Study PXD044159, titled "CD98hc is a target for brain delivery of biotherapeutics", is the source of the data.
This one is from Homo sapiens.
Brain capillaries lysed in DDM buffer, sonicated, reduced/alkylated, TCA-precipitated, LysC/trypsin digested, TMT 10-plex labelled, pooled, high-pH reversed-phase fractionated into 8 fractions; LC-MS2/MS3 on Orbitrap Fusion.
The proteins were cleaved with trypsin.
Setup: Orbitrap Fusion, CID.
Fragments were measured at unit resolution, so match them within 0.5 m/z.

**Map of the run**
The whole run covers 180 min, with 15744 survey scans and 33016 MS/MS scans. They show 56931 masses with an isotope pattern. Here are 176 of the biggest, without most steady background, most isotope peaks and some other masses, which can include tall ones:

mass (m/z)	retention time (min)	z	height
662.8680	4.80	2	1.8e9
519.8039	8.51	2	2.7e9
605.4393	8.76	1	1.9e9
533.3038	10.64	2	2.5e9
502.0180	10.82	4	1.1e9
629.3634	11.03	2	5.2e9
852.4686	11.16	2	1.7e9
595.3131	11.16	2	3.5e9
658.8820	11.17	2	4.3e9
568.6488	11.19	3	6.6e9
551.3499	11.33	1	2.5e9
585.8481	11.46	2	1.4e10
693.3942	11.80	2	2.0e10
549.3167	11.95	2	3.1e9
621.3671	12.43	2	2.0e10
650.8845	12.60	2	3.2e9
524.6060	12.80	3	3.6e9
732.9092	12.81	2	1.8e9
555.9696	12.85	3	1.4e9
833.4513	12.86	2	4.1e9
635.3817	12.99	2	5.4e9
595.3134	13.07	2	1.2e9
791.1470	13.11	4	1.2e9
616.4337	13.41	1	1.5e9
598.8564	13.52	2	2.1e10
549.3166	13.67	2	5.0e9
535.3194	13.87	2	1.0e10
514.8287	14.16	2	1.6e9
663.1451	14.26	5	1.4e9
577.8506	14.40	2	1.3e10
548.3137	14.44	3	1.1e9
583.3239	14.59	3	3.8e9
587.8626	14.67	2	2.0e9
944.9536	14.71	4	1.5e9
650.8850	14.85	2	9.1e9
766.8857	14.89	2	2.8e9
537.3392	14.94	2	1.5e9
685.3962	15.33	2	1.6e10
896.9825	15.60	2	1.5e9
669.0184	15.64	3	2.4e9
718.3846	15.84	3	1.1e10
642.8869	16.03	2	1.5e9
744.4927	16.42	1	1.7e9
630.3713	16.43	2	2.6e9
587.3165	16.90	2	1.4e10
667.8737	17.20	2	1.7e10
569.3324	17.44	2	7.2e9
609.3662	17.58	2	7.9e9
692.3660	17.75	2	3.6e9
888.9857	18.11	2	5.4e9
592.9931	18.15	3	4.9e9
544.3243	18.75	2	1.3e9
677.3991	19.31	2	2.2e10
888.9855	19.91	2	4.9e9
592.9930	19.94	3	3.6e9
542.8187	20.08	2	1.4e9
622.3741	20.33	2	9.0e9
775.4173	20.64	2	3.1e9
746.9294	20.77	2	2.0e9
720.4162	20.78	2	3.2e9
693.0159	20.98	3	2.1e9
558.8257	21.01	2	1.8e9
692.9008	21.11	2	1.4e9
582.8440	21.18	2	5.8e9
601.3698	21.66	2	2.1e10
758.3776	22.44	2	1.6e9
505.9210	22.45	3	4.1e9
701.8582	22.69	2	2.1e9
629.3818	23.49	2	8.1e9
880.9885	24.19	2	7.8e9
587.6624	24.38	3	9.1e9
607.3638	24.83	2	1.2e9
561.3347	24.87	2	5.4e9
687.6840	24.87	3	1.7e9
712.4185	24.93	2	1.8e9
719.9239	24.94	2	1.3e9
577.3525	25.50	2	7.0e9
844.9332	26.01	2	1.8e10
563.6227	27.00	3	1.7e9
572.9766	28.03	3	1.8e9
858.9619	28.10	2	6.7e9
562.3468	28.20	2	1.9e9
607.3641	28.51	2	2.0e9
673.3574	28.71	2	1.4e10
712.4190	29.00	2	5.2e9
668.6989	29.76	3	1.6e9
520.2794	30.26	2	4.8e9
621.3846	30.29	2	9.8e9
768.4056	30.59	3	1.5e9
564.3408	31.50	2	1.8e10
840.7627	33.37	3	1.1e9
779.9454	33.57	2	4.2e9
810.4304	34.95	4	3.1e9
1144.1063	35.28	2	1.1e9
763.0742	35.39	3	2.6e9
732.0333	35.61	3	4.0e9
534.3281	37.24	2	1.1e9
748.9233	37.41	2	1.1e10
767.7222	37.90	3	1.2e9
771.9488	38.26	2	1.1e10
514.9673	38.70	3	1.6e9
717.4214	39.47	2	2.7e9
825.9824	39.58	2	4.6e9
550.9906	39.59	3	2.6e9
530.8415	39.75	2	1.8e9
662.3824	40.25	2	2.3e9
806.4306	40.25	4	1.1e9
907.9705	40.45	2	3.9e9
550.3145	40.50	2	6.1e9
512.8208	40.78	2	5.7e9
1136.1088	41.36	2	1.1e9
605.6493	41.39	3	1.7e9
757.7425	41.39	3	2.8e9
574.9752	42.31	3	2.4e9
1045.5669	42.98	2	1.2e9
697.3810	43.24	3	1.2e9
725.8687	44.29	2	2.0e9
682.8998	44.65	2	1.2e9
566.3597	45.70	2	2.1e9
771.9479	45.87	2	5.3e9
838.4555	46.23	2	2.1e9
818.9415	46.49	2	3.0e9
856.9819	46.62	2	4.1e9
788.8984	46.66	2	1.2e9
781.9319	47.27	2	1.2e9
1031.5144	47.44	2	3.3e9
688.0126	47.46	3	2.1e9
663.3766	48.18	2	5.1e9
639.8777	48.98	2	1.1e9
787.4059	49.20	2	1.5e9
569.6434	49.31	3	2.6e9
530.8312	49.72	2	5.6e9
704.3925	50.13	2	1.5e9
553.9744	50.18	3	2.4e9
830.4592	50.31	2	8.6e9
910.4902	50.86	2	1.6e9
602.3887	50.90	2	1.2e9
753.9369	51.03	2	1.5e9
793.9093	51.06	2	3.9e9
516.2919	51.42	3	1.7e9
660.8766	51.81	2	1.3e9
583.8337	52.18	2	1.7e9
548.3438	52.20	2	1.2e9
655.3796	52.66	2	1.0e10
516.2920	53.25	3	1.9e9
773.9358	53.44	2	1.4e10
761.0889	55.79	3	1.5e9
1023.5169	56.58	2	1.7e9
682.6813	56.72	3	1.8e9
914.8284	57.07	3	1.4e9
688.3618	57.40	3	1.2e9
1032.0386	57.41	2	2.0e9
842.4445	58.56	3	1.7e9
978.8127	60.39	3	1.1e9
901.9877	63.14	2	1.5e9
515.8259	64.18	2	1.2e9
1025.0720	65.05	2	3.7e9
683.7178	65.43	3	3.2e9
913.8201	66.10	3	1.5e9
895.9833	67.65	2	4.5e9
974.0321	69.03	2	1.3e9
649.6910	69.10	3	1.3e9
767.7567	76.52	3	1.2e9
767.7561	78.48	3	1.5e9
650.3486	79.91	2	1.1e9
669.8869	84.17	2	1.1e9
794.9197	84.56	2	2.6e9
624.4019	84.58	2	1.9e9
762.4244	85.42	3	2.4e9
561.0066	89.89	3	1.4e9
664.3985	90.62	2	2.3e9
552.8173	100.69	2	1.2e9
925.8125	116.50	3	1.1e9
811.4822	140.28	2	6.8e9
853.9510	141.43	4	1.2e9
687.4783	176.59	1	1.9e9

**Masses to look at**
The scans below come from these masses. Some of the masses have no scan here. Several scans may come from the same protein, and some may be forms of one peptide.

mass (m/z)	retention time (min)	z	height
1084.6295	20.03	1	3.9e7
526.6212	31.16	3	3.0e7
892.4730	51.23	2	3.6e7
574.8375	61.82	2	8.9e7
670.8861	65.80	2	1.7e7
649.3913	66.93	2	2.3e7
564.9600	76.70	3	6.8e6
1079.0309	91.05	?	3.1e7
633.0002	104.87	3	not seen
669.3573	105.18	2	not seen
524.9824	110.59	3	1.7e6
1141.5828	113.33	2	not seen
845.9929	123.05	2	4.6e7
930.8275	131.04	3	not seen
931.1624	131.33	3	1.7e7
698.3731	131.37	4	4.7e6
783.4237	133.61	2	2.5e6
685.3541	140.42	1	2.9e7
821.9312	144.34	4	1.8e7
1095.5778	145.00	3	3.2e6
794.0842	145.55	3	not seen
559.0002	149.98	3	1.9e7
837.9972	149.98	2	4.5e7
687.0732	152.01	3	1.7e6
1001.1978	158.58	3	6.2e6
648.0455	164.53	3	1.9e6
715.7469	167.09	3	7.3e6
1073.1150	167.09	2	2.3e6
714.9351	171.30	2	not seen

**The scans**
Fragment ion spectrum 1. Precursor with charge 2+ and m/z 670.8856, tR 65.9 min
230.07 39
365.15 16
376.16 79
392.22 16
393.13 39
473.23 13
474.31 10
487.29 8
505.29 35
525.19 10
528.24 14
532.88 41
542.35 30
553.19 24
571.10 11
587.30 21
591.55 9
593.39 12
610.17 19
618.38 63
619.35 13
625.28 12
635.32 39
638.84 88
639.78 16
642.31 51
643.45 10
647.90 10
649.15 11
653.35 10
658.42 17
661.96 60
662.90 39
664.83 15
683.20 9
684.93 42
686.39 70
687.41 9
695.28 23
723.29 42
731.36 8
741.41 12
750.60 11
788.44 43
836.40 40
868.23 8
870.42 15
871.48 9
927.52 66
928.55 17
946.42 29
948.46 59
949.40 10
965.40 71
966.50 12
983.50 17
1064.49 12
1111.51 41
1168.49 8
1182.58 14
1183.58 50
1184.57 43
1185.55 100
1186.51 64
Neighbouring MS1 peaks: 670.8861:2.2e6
Annotation: y1 at 376.16, y2 at 505.29, y3 at 618.38, y4 at 731.36, y5 at 788.44, y6 at 948.46, b1 at 393.13, b2 at 553.19, b3 at 610.17, b4 at 723.29, b5 at 836.40, b6 at 965.40, y2-H2O at 487.29, a1 at 365.15, a2 at 525.19, a4 at 695.28, p-H2O++ at 661.96, y3 13C at 619.35, y6 13C at 949.40, b6 13C at 966.50
First choice: (+229.16)-YC(+57.02)GILEK(+229.16) 99%
Protein: Rho GTPase-activating protein 26 (ARHGAP26, Q9UNA1)

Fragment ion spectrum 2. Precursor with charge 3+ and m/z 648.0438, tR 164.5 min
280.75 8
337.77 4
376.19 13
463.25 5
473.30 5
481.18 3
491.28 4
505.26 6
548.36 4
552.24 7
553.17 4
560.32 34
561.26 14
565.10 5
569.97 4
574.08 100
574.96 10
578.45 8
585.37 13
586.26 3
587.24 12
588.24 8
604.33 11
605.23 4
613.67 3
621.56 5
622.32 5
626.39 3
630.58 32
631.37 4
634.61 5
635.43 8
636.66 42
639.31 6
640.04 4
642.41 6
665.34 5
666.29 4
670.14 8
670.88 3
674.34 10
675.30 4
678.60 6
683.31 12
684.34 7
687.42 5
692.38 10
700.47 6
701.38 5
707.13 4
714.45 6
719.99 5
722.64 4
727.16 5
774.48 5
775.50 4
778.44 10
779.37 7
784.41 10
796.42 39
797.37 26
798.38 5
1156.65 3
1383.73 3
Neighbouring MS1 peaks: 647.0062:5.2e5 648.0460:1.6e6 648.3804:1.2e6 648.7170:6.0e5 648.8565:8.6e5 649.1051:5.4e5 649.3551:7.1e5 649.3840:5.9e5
Annotation: y1 at 376.19, y2 at 463.25, y3 at 560.32, y3++ at 280.75, y4 at 674.34, y4++ at 337.77, y8++ at 574.08, y9++ at 630.58, y11++ at 722.64, b6 at 683.31, b7 at 796.42, b10++ at 578.45, b12++ at 692.38, b14++ at 784.41, b4-H2O at 481.18, b5-H2O at 552.24, b6-H2O at 665.34, b7-H2O at 778.44, y3 13C at 561.26, y4 13C at 675.30, b6 13C at 684.34, b7 13C at 797.37
First choice: EQLQALIPYVLNPSK(+229.16) 99%
Protein: Atlastin-3 (ATL3, Q6DD88)

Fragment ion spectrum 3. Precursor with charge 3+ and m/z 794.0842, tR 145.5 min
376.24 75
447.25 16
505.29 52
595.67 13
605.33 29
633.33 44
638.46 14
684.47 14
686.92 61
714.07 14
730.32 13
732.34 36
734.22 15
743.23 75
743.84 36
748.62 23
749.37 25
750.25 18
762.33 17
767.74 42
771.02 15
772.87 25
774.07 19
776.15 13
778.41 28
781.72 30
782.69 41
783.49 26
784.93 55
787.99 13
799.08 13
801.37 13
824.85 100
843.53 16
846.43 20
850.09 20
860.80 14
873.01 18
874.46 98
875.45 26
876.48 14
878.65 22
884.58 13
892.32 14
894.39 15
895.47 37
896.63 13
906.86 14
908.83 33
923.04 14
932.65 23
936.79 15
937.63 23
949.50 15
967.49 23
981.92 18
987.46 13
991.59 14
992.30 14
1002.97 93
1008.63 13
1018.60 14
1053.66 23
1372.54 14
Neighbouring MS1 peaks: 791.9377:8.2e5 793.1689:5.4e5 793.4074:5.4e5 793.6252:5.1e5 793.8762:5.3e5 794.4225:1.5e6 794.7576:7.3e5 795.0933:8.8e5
Annotation: y1 at 376.24, y2 at 505.29, y3 at 633.33, y4 at 732.34, y5 at 895.47, y6 at 1008.63, b6 at 892.32, b9++ at 605.33, b10 at 1372.54, b10++ at 686.92, b11++ at 743.23, b12++ at 824.85, b15++ at 1002.97, b13++ or b6-H2O at 874.46, y5 13C at 896.63
First choice: (+229.16)-TISPYTMEGYLYVQEK(+229.16) 90%
Protein: Rho GTPase-activating protein 26 (ARHGAP26, Q9UNA1)

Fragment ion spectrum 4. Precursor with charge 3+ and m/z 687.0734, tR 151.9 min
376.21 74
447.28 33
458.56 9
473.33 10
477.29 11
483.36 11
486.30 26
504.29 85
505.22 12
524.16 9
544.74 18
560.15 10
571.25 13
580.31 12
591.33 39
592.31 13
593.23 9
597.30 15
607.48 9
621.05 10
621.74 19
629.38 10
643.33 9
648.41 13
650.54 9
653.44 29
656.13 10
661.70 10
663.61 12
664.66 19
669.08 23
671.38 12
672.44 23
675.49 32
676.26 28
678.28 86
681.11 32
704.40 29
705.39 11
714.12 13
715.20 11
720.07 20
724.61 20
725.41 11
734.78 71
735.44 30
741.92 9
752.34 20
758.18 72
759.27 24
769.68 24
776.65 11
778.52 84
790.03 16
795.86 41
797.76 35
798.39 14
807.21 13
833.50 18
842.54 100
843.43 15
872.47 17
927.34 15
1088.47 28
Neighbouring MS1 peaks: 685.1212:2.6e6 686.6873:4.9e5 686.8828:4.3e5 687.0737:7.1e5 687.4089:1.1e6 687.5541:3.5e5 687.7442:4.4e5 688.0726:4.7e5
Annotation: y1 at 376.21, y2 at 447.28, y3 at 504.29, y4 at 591.33, y5 at 704.40, b6 at 872.47, b8 at 1088.47, b8++ at 544.74, b10++ at 621.74, b11++ at 678.28, b12++ at 734.78, b13++ at 778.52, b15++ at 842.54, y8++ or y3-H2O at 486.30, p-H2O+++ at 681.11, y3 13C at 505.22, y4 13C at 592.31, y5 13C at 705.39
First choice: (+229.16)-ESISIIDTPGILSGAK(+229.16) 99%
Protein: EH domain-containing protein 2 (EHD2, Q9NZN4)

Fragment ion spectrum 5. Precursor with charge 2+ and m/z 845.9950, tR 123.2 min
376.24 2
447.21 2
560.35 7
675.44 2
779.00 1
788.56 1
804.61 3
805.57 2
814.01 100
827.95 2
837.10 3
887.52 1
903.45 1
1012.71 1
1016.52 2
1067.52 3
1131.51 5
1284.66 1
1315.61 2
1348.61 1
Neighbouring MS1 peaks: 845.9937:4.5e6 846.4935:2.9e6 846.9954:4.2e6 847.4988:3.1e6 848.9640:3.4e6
Annotation: y1 at 376.24, y2 at 447.21, y3 at 560.35, y5 at 804.61, b6 at 887.52, b8 at 1131.51, b10 at 1315.61, p-H2O++ at 837.10, y5 13C at 805.57
First choice: (+229.16)-LGQM(+15.99)LVEDIAK(+229.16) 99%
Protein: Glutathione hydrolase 5 proenzyme (GGT5, P36269)

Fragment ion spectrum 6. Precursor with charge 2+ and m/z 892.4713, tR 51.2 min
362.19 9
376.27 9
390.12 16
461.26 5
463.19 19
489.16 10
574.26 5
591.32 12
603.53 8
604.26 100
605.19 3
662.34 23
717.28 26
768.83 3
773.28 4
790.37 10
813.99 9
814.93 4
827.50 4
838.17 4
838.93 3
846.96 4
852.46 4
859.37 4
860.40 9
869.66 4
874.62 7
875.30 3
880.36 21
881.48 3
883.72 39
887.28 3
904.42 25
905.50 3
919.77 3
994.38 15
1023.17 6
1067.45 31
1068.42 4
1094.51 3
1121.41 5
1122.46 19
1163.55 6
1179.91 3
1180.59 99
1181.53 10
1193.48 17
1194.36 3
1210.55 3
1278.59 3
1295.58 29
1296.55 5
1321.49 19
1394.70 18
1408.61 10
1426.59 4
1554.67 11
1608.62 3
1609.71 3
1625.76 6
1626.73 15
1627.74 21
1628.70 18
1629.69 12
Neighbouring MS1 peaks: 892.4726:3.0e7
Annotation: y1 at 376.27, y2 at 463.19, y3 at 591.32, y4 at 662.34, y5 at 790.37, y6 at 904.42, y7 at 1067.45, y8 at 1180.59, y9 at 1295.58, y10 at 1394.70, b1 at 390.12, b2 at 489.16, b3 at 604.26, b4 at 717.28, b5 at 880.36, b6 at 994.38, b7 at 1122.46, b8 at 1193.48, b9 at 1321.49, b10 at 1408.61, y3-NH3 at 574.26, y5-NH3 at 773.28, y8-NH3 at 1163.55, y9-NH3 at 1278.59, a1 at 362.19, a2 at 461.26, a5 at 852.46, a7 at 1094.51, p-H2O++ at 883.72, b3 13C at 605.19, b5 13C at 881.48, y6 13C at 905.50, y7 13C at 1068.42, y8 13C at 1181.53, b8 13C at 1194.36, y9 13C at 1296.55
First choice: (+229.16)-C(+57.02)VDLYNQAQSK(+229.16) 99%
Protein: Growth arrest-specific protein 7 (GAS7, O60861)

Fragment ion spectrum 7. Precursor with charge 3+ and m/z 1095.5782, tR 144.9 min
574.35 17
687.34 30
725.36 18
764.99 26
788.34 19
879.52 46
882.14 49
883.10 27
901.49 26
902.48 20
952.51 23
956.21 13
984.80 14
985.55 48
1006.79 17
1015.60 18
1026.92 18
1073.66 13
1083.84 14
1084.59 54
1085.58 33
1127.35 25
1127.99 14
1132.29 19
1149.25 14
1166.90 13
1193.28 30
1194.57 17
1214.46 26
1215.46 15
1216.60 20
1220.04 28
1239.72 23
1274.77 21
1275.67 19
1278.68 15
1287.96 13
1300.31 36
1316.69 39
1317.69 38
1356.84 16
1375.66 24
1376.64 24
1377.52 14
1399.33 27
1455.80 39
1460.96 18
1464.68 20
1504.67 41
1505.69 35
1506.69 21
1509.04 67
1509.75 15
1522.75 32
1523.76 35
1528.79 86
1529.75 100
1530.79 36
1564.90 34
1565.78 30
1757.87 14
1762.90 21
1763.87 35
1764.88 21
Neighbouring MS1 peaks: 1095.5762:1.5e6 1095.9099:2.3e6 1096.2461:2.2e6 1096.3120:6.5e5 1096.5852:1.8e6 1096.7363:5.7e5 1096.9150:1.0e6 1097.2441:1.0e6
Annotation: y7 at 1084.59, y9 at 1316.69, y11 at 1528.79, y11++ at 764.99, y13 at 1762.90, y13++ at 882.14, b3 at 574.35, b4 at 687.34, b5 at 788.34, b6 at 901.49, b7 at 1015.60, b9 at 1274.77, b10 at 1375.66, b11 at 1522.75, b15++ at 984.80, b19++ at 1214.46, b16-NH3++ or b16-H2O++ at 1026.92, y7 13C at 1085.58, b9 13C at 1275.67, y9 13C at 1317.69, b10 13C at 1376.64, b11 13C at 1523.76, y11 13C at 1529.75
First choice: (+229.16)-ENTITINC(+57.02)VTFPHPDTMPEQQLLK(+229.16) 99%
Protein: Growth arrest-specific protein 7 (GAS7, O60861)

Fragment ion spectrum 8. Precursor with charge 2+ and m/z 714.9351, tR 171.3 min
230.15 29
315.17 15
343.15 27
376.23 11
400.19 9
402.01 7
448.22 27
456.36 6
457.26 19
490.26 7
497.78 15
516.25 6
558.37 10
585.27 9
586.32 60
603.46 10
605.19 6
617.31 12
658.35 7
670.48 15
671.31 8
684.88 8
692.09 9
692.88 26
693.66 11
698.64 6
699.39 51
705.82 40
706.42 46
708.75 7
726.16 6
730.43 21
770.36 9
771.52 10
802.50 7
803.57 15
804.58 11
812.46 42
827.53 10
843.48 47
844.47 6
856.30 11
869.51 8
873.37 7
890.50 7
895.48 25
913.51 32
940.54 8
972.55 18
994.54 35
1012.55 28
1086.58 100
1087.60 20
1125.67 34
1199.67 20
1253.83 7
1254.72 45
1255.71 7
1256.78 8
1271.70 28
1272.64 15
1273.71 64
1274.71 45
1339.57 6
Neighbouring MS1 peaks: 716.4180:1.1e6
Annotation: y4 at 516.25, y5 at 617.31, y6 at 730.43, y7 at 843.48, y8 at 972.55, y9 at 1086.58, b1 at 343.15, b2 at 457.26, b3 at 586.32, b4 at 699.39, b5 at 812.46, b6 at 913.51, b7 at 1012.55, b8 at 1125.67, b9 at 1254.72, y3-NH3 at 400.19, b6-H2O at 895.48, b7-H2O at 994.54, a1 at 315.17, a3 at 558.37, p-H2O++ at 705.82, y7 13C at 844.47, y9 13C at 1087.60, b9 13C at 1255.71
First choice: (+229.16)-INEIITVLER 99%
Protein: Nesprin-1 (SYNE1, Q8NF91)

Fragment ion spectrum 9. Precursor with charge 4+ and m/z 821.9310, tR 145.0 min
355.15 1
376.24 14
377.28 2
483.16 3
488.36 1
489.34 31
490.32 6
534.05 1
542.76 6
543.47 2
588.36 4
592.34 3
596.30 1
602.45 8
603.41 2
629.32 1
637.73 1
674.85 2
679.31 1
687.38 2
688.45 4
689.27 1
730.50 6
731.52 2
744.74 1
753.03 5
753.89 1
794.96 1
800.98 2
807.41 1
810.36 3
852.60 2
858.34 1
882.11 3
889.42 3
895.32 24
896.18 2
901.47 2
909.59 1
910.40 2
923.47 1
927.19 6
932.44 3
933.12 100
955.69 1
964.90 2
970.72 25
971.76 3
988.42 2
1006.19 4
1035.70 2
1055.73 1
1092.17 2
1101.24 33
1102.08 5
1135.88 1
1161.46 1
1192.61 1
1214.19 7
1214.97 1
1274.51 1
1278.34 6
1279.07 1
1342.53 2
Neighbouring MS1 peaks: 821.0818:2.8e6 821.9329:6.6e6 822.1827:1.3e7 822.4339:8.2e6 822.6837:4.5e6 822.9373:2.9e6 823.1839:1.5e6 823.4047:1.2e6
Annotation: y1 at 376.24, y2 at 489.34, y3 at 602.45, y4 at 730.50, y7++ at 542.76, y13++ at 882.11, y15++ at 1006.19, b12++ at 810.36, b17++ at 1101.24, b19++ at 1214.19, b20++ at 1278.34, b21+++ at 895.32, y6-NH3 or y23-NH3+++ at 970.72, y1 13C at 377.28, y2 13C at 490.32, y3 13C at 603.41, y4 13C at 731.52
First choice: (+229.16)-ENTITINC(+57.02)VTFPHPDTMPEQQLLK(+229.16) 99%
Protein: Growth arrest-specific protein 7 (GAS7, O60861)

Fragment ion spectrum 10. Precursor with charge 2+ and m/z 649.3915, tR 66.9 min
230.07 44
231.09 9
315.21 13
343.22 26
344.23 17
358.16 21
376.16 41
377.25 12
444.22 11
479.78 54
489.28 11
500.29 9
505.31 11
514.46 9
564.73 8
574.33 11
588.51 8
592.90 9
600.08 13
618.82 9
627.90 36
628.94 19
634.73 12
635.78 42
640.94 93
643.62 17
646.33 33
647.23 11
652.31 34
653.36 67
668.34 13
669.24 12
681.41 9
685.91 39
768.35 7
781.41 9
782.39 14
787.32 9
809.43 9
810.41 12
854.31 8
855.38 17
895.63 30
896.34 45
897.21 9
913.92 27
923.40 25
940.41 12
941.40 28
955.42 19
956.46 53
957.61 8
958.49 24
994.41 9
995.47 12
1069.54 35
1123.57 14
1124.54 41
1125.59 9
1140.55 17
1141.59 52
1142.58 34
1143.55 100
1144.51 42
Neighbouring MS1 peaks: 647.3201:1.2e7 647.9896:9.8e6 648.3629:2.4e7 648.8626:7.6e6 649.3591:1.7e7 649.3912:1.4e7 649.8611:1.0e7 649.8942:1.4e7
Annotation: y1 at 376.16, y2 at 489.28, y3 at 652.31, y5 at 854.31, y6 at 955.42, b1 at 343.22, b2 at 444.22, b4 at 646.33, b5 at 809.43, y1-H2O at 358.16, a1 at 315.21, y1 13C at 377.25, b4 13C at 647.23
First choice: (+229.16)-LTSDYLK(+229.16) 90%
Protein: Hyaluronan and proteoglycan link protein 1 (HAPLN1, P10915)

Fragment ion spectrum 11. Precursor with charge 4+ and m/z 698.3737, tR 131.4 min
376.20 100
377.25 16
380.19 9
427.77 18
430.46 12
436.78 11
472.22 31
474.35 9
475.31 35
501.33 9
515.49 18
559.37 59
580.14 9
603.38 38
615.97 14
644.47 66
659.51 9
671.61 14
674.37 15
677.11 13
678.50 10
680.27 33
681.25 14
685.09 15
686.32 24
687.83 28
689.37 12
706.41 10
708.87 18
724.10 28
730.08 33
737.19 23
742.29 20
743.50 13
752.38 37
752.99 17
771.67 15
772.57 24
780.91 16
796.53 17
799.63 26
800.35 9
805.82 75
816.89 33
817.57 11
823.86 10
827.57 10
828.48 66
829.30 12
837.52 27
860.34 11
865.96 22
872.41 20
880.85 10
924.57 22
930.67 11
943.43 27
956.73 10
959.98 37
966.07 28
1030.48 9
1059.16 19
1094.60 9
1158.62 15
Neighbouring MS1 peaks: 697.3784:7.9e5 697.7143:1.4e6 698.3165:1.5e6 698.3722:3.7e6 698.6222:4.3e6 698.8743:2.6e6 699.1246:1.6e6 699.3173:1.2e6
Annotation: y1 at 376.20, y2 at 475.31, y3 at 603.38, y4 at 674.37, y5 at 860.34, y8++ at 559.37, y9++ at 615.97, y10++ at 659.51, y11++ at 687.83, y12++ at 752.38, y13++ at 816.89, y14++ at 880.85, y15++ at 924.57, y16++ at 959.98, b6 at 872.41, b7 at 943.43, b7++ at 472.22, b8 at 1030.48, b11++ at 708.87, b13++ at 780.91, b14++ at 837.52, b15++ at 865.96, b16++ at 930.67, b17++ at 966.07, b18++ at 1059.16, b19++ at 1094.60, b5-NH3 at 742.29, b14-H2O++ at 828.48, b9 or b20++ at 1158.62, y1 13C at 377.25
First choice: (+229.16)-LSQNSLASQEEGSLGEAWAQVK(+229.16) 99%
Protein: Growth arrest-specific protein 7 (GAS7, O60861)

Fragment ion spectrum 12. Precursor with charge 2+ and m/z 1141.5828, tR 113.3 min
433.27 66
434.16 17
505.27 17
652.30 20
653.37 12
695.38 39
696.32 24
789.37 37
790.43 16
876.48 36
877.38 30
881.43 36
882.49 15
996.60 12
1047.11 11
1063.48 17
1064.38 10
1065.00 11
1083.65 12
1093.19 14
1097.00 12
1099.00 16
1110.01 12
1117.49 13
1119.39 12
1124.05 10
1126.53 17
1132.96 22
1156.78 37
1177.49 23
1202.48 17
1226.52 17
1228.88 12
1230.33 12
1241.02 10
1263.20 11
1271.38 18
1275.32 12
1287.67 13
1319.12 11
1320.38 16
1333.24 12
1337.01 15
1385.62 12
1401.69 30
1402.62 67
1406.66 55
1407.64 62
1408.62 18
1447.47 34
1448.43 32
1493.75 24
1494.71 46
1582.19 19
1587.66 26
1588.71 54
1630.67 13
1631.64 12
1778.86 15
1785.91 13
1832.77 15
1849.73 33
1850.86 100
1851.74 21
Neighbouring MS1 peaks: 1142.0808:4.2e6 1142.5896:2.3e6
Annotation: y2 at 433.27, y4 at 695.38, y6 at 881.43, y7 at 996.60, y11 at 1406.66, y12 at 1493.75, y13 at 1630.67, b3 at 505.27, b4 at 652.30, b5 at 789.37, b6 at 876.48, b11 at 1401.69, b13 at 1587.66, b15 at 1849.73, b5 13C at 790.43, y6 13C at 882.49, y13 13C at 1631.64
First choice: (+229.16)-FGAFHSPALEDADFDGK(+229.16) 99%
Protein: EH domain-containing protein 2 (EHD2, Q9NZN4)

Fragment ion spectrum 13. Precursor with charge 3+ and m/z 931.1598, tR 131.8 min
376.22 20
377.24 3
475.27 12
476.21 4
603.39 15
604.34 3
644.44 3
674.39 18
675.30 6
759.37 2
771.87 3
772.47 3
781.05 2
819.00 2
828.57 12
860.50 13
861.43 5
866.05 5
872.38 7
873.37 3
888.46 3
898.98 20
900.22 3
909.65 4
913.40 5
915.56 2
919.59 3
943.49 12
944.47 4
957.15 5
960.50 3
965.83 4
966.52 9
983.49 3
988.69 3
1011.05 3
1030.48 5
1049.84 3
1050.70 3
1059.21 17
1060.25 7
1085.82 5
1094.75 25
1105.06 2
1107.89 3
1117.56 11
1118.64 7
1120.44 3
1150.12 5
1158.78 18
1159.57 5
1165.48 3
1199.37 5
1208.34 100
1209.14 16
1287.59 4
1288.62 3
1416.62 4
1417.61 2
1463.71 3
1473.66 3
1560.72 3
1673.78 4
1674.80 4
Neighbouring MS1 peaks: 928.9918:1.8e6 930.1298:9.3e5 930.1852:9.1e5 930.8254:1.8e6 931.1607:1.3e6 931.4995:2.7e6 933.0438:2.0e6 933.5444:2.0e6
Annotation: y1 at 376.22, y2 at 475.27, y3 at 603.39, y4 at 674.39, y5 at 860.50, y8 at 1117.56, b5 at 759.37, b7 at 943.49, b8 at 1030.48, b10 at 1287.59, b11 at 1416.62, b12 at 1473.66, b13 at 1560.72, b13++ at 781.05, b14 at 1673.78, b15++ at 866.05, b17++ at 965.83, b18++ at 1059.21, b19++ at 1094.75, b20++ at 1158.78, b21++ at 1208.34, b13-H2O++ at 771.87, b14-H2O++ at 828.57, y1 13C at 377.24, y2 13C at 476.21, y3 13C at 604.34, y4 13C at 675.30, y5 13C at 861.43, b7 13C at 944.47, y8 13C at 1118.64, b10 13C at 1288.62, b11 13C at 1417.61, b14 13C at 1674.80
First choice: (+229.16)-LSQNSLASQEEGSLGEAWAQVK(+229.16) selected as M+1 85%
Protein: Growth arrest-specific protein 7 (GAS7, O60861)

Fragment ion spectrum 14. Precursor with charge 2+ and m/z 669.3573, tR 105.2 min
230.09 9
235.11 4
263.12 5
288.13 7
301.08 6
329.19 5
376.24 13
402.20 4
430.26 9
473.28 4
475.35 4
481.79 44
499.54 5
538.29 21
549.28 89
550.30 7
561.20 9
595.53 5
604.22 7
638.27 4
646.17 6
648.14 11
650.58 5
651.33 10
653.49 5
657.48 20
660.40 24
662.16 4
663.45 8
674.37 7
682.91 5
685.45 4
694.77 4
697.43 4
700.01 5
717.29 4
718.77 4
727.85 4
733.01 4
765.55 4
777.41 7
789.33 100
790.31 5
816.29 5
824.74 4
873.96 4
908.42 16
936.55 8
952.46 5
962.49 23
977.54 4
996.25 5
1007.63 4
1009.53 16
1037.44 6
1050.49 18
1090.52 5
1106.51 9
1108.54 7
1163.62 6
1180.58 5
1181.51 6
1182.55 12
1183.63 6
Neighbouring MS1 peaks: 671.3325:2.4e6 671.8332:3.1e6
Annotation: y2 at 288.13, y4 at 549.28, y6 at 777.41, y7 at 908.42, y8 at 1037.44, b1 at 301.08, b2 at 430.26, b3 at 561.20, b4 at 674.37, b5 at 789.33, b6 at 936.55, b7 at 1050.49, b8 at 1163.62, p-H2O++ at 660.40, y4 13C at 550.30, b5 13C at 790.31
First choice: (+229.16)-AEMIDFNIR 99%
Protein: Junctional adhesion molecule B (JAM2, P57087)

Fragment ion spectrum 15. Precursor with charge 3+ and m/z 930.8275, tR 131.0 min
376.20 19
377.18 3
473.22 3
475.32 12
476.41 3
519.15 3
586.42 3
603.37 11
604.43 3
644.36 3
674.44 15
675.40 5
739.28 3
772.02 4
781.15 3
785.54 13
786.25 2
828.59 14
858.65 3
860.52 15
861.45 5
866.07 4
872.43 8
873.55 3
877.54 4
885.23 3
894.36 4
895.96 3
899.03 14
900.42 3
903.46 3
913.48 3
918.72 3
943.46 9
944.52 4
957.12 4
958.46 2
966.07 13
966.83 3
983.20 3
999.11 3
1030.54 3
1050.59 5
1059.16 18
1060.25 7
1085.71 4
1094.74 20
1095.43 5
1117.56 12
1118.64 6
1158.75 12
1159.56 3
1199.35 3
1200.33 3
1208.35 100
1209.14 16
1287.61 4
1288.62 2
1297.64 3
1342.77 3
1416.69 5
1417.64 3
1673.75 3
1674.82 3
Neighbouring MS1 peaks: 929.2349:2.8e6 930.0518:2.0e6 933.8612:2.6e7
The same neutral mass as scan 11, in a different charge state and at about the same time. Shared peaks include that scan's b17++, b18++, b19++, y1, y2, y3, y4 and y5.
Annotation: y1 at 376.20, y2 at 475.32, y3 at 603.37, y4 at 674.44, y5 at 860.52, y8 at 1117.56, b6 at 872.43, b7 at 943.46, b8 at 1030.54, b10 at 1287.61, b11 at 1416.69, b14 at 1673.75, b15++ at 866.07, b17++ at 966.07, b18++ at 1059.16, b19++ at 1094.74, b21++ at 1208.35, y3-NH3 at 586.42, y6-H2O at 913.48, b14-H2O++ at 828.59, b20++ or b9 at 1158.75, y1 13C at 377.18, y2 13C at 476.41, y3 13C at 604.43, y4 13C at 675.40, y5 13C at 861.45, b6 13C at 873.55, b7 13C at 944.52, y8 13C at 1118.64, b10 13C at 1288.62, b11 13C at 1417.64, b14 13C at 1674.82
First choice: (+229.16)-LSQNSLASQEEGSLGEAWAQVK(+229.16) 99%
Protein: Growth arrest-specific protein 7 (GAS7, O60861)

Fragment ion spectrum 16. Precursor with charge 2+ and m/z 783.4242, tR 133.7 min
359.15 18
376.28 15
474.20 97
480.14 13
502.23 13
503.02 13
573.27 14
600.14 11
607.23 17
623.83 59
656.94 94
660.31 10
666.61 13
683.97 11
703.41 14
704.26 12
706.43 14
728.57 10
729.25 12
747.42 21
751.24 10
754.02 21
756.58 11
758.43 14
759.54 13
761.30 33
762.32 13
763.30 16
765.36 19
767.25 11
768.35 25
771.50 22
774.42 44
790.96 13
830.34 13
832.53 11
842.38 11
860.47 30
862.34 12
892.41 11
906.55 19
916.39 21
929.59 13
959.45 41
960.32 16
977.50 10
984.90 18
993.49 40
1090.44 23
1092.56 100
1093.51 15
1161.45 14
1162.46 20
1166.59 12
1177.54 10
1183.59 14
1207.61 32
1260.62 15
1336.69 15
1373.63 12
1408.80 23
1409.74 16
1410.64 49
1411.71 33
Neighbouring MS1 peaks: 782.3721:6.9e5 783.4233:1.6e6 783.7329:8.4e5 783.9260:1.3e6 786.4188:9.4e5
Annotation: y5 at 607.23, y6 at 706.43, y8 at 906.55, y9 at 993.49, y10 at 1092.56, y11 at 1207.61, b1 at 359.15, b2 at 474.20, b3 at 573.27, b4 at 660.31, b5 at 747.42, b6 at 860.47, b7 at 959.45, b8 at 1090.44, b9 at 1177.54, b5-H2O at 729.25, b6-H2O at 842.38, b10-H2O at 1260.62, b11-H2O at 1373.63, p-H2O++ at 774.42, b7 13C at 960.32, y10 13C at 1093.51
First choice: (+229.16)-EDVSSIVMSTLR 99%
Protein: Nesprin-1 (SYNE1, Q8NF91)

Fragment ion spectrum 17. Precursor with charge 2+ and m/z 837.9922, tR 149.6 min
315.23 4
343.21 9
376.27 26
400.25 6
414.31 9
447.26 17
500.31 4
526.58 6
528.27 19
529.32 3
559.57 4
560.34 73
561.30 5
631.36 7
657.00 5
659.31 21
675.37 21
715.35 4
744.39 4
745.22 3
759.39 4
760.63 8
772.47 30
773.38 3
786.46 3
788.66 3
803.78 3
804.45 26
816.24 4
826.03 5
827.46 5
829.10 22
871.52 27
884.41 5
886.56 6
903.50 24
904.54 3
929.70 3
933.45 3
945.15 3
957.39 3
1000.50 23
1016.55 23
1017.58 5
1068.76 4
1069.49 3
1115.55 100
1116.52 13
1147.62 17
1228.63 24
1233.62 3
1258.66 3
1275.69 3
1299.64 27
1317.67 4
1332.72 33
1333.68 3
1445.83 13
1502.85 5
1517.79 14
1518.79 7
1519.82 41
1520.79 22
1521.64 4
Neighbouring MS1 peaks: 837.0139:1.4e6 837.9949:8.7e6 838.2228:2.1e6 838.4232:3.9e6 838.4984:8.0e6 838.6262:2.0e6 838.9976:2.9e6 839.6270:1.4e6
Relative to scan 5, the neutral mass is about 16.01 Da lighter. Shared peaks include scan 5's y1, y2, y3 and y5. Shifted by that mass: scan 5's b6 to 871.52, b8 to 1115.55, b10 to 1299.64.
Annotation: y1 at 376.27, y2 at 447.26, y3 at 560.34, y4 at 675.37, y5 at 804.45, y6 at 903.50, y7 at 1016.55, y8 at 1147.62, y9 at 1275.69, y10 at 1332.72, b1 at 343.21, b2 at 400.25, b3 at 528.27, b4 at 659.31, b5 at 772.47, b6 at 871.52, b7 at 1000.50, b8 at 1115.55, b9 at 1228.63, b10 at 1299.64, y5-H2O at 786.46, y6-NH3 at 886.56, y9-NH3 at 1258.66, a1 at 315.23, a3 at 500.31, a4 at 631.36, a5 at 744.39, p-H2O++ at 829.10, b3 13C at 529.32, y3 13C at 561.30, b5 13C at 773.38, y6 13C at 904.54, y7 13C at 1017.58, b8 13C at 1116.52, y10 13C at 1333.68
First choice: (+229.16)-LGQMLVEDIAK(+229.16) 90%
Protein: Glutathione hydrolase 5 proenzyme (GGT5, P36269)

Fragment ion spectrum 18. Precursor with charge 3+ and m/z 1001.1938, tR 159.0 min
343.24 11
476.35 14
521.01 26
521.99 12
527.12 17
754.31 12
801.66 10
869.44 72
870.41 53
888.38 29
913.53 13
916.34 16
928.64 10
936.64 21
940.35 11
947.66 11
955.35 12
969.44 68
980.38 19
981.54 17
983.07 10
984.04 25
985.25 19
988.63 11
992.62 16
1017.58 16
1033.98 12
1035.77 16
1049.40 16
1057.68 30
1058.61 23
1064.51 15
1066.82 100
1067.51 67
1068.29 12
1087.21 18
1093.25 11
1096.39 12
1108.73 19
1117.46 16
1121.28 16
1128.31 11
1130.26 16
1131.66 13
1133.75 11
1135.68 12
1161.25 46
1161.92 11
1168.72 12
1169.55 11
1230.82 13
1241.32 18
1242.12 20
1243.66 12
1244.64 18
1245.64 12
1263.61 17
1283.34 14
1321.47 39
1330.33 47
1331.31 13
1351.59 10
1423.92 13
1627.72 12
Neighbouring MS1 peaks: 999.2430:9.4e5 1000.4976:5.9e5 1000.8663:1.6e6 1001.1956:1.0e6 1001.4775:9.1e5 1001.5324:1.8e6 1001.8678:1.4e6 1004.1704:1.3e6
Annotation: y4 at 476.35, y8 at 888.38, y9 at 1017.58, y11 at 1243.66, y18++ at 947.66, y19++ at 983.07, y21++ at 1066.82, y26++ at 1330.33, b1 at 343.24, b5 at 754.31, b6 at 869.44, b9 at 1108.73, b17++ at 936.64, b19++ at 1057.68, b23++ at 1263.61, b24++ at 1321.47, b18-H2O++ at 984.04
First choice: (+229.16)-LPGAWDPAAHQGGN(+0.98)GVLLEGELIDVSR 60%; (+229.16)-LPGAWDPAAHQ(+0.98)GGNGVLLEGELIDVSR 40%
Too few site-determining ions to place the modification firmly.
Protein: Arpin (ARPIN, Q7Z6K5)

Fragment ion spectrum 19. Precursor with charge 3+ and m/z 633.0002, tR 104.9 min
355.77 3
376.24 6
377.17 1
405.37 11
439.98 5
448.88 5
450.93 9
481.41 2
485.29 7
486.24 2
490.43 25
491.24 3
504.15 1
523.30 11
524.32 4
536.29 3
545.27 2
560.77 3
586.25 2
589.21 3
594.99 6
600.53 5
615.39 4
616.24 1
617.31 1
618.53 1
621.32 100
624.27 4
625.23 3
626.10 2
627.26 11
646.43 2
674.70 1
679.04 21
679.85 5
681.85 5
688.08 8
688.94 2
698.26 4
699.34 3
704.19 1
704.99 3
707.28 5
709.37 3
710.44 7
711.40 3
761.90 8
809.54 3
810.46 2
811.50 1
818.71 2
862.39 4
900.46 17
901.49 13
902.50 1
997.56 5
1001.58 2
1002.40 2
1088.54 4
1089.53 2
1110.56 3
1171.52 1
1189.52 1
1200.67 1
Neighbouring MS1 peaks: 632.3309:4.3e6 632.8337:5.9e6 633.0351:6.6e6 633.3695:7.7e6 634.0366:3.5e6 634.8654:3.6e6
Annotation: y1 at 376.24, y2 at 523.30, y3 at 709.37, y7++ at 600.53, b5 at 698.26, b9++ at 594.99, b10-H2O++ at 679.04, y1 13C at 377.17, y2 13C at 524.32
First choice: (+229.16)-EGNPAPEYTWFK(+229.16) 90%
Protein: Junctional adhesion molecule B (JAM2, P57087)

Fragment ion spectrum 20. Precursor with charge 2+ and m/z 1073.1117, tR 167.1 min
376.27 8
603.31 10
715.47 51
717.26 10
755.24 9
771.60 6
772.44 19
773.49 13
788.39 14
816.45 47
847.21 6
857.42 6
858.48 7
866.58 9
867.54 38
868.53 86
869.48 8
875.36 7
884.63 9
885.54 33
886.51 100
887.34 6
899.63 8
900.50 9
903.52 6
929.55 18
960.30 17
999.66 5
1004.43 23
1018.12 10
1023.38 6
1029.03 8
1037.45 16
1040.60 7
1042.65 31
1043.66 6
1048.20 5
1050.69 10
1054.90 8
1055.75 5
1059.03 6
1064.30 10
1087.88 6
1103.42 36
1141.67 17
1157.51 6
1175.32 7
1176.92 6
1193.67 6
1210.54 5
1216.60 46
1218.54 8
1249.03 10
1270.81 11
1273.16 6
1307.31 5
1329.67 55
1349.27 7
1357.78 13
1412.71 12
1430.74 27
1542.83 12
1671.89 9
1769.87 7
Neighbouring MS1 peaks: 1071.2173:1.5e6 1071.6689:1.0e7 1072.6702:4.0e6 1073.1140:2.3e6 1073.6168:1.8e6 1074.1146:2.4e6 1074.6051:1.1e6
Annotation: y1 at 376.27, y4 at 715.47, y5 at 816.45, y6 at 929.55, y7 at 1042.65, y8 at 1141.67, y9 at 1270.81, y10 at 1357.78, y12 at 1542.83, y12++ at 772.44, y13 at 1671.89, b3 at 603.31, b4 at 717.26, b5 at 788.39, b6 at 875.36, b7 at 1004.43, b8 at 1103.42, b9 at 1216.60, b10 at 1329.67, b11 at 1430.74, b14 at 1769.87, b6-H2O at 857.42, b6-NH3 at 858.48, b11-H2O at 1412.71, p-H2O++ at 1064.30, y7 13C at 1043.66
First choice: (+229.16)-MIENASEVLITPLEK(+229.16) 99%
Protein: Rho GTPase-activating protein 26 (ARHGAP26, Q9UNA1)

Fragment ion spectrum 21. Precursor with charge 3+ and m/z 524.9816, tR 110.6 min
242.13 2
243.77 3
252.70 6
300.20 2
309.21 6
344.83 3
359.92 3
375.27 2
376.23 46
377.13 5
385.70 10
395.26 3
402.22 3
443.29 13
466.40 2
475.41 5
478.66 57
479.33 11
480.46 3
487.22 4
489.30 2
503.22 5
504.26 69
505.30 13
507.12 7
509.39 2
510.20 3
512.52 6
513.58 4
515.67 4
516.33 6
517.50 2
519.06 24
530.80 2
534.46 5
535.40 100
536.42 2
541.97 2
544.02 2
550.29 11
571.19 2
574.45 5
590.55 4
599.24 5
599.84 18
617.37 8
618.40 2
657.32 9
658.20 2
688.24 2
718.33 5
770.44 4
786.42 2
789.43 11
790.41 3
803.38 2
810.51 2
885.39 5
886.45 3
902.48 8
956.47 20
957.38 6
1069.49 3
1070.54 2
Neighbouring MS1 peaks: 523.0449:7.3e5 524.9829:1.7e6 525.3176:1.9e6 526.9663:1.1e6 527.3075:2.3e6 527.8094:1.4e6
Annotation: y1 at 376.23, y2 at 504.26, y2++ at 252.70, y3 at 617.37, y3++ at 309.21, y4++ at 344.83, y5 at 803.38, y5++ at 402.22, b4 at 657.32, b5 at 770.44, b5++ at 385.70, b6 at 885.39, b6++ at 443.29, b7 at 956.47, b7++ at 478.66, b8 at 1069.49, b8++ at 535.40, y2-NH3 at 487.22, a3 at 516.33, p-H2O+++ at 519.06, y1 13C at 377.13, y2 13C at 505.30, y3 13C at 618.40, b4 13C at 658.20, b6 13C at 886.45, b7 13C at 957.38, b8 13C at 1070.54
First choice: (+229.16)-GQEILDALQK(+229.16) 99%
Protein: Nesprin-1 (SYNE1, Q8NF91)

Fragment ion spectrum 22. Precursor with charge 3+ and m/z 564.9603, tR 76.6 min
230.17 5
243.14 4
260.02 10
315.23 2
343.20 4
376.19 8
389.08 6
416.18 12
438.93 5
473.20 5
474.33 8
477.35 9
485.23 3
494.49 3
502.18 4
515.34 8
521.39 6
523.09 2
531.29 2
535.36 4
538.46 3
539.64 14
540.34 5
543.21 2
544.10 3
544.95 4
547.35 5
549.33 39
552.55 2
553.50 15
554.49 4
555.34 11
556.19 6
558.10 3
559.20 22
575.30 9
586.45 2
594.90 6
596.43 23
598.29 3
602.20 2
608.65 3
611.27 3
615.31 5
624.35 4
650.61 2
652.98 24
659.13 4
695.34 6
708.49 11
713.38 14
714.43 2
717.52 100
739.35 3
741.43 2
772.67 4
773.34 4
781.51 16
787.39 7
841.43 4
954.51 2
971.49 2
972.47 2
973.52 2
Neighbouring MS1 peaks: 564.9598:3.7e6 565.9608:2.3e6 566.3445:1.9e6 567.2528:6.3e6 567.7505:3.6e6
Annotation: y1 at 376.19, y2 at 477.35, y3 at 624.35, y4 at 739.35, y6++ at 474.33, y7++ at 539.64, y8++ at 596.43, y9++ at 652.98, y10++ at 717.52, y11++ at 781.51, b2 at 260.02, b3 at 389.08, b4 at 502.18, b5 at 615.31, b8 at 954.51, b9++ at 535.36, y10-H2O++ at 708.49, p-H2O+++ at 559.20
First choice: MQELLMAHDFTK(+229.16) 99%
Protein: EH domain-containing protein 2 (EHD2, Q9NZN4)

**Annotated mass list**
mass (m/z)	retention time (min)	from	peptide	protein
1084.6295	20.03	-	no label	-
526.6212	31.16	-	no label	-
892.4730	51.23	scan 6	(+229.16)-C(+57.02)VDLYNQAQSK(+229.16)	GAS7
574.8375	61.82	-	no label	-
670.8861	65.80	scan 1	(+229.16)-YC(+57.02)GILEK(+229.16)	ARHGAP26
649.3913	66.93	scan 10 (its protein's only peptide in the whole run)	(+229.16)-LTSDYLK(+229.16)	HAPLN1 (rests on one peptide)
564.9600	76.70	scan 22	MQELLMAHDFTK(+229.16)	EHD2
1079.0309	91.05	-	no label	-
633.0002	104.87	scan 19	(+229.16)-EGNPAPEYTWFK(+229.16)	JAM2
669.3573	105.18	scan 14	(+229.16)-AEMIDFNIR	JAM2
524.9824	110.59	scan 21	(+229.16)-GQEILDALQK(+229.16)	SYNE1
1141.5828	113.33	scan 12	(+229.16)-FGAFHSPALEDADFDGK(+229.16)	EHD2
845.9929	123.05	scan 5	(+229.16)-LGQM(+15.99)LVEDIAK(+229.16)	GGT5
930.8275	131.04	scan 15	(+229.16)-LSQNSLASQEEGSLGEAWAQVK(+229.16)	GAS7
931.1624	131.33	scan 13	(+229.16)-LSQNSLASQEEGSLGEAWAQVK(+229.16) selected as M+1	GAS7
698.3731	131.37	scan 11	(+229.16)-LSQNSLASQEEGSLGEAWAQVK(+229.16)	GAS7
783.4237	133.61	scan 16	(+229.16)-EDVSSIVMSTLR	SYNE1
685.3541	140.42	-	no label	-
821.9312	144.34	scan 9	(+229.16)-ENTITINC(+57.02)VTFPHPDTMPEQQLLK(+229.16)	GAS7
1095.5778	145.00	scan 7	(+229.16)-ENTITINC(+57.02)VTFPHPDTMPEQQLLK(+229.16)	GAS7
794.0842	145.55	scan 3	(+229.16)-TISPYTMEGYLYVQEK(+229.16)	ARHGAP26
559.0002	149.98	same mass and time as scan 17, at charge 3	(+229.16)-LGQMLVEDIAK(+229.16)	GGT5
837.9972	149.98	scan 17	(+229.16)-LGQMLVEDIAK(+229.16)	GGT5
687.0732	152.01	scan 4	(+229.16)-ESISIIDTPGILSGAK(+229.16)	EHD2
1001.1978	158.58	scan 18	(+229.16)-LPGAWDPAAHQGGN(+0.98)GVLLEGELIDVSR (site uncertain)	ARPIN
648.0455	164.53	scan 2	EQLQALIPYVLNPSK(+229.16)	ATL3
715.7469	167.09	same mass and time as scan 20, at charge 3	(+229.16)-MIENASEVLITPLEK(+229.16)	ARHGAP26
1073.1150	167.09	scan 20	(+229.16)-MIENASEVLITPLEK(+229.16)	ARHGAP26
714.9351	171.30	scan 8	(+229.16)-INEIITVLER	SYNE1

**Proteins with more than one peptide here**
- Scans 1, 3 and 20: 3 peptides of Rho GTPase-activating protein 26 (ARHGAP26, Q9UNA1). These scans cover residues 104-118, 141-147 and 262-277 of its 814 residues.
- Scans 4, 12 and 22: 3 peptides of EH domain-containing protein 2 (EHD2, Q9NZN4). These scans cover residues 42-58, 147-162 and 359-370 of its 543 residues.
- Scans 6, 7, 9, 11, 13 and 15: 3 peptides of Growth arrest-specific protein 7 (GAS7, O60861). These scans cover residues 171-194, 258-279 and 386-396 of its 476 residues.
- Scans 8, 16 and 21: 3 peptides of Nesprin-1 (SYNE1, Q8NF91). These scans cover residues 834-843, 3002-3011 and 7094-7105 of its 8797 residues.
- Scans 14 and 19: 2 peptides of Junctional adhesion molecule B (JAM2, P57087). These scans cover residues 87-95 and 159-170 of its 298 residues.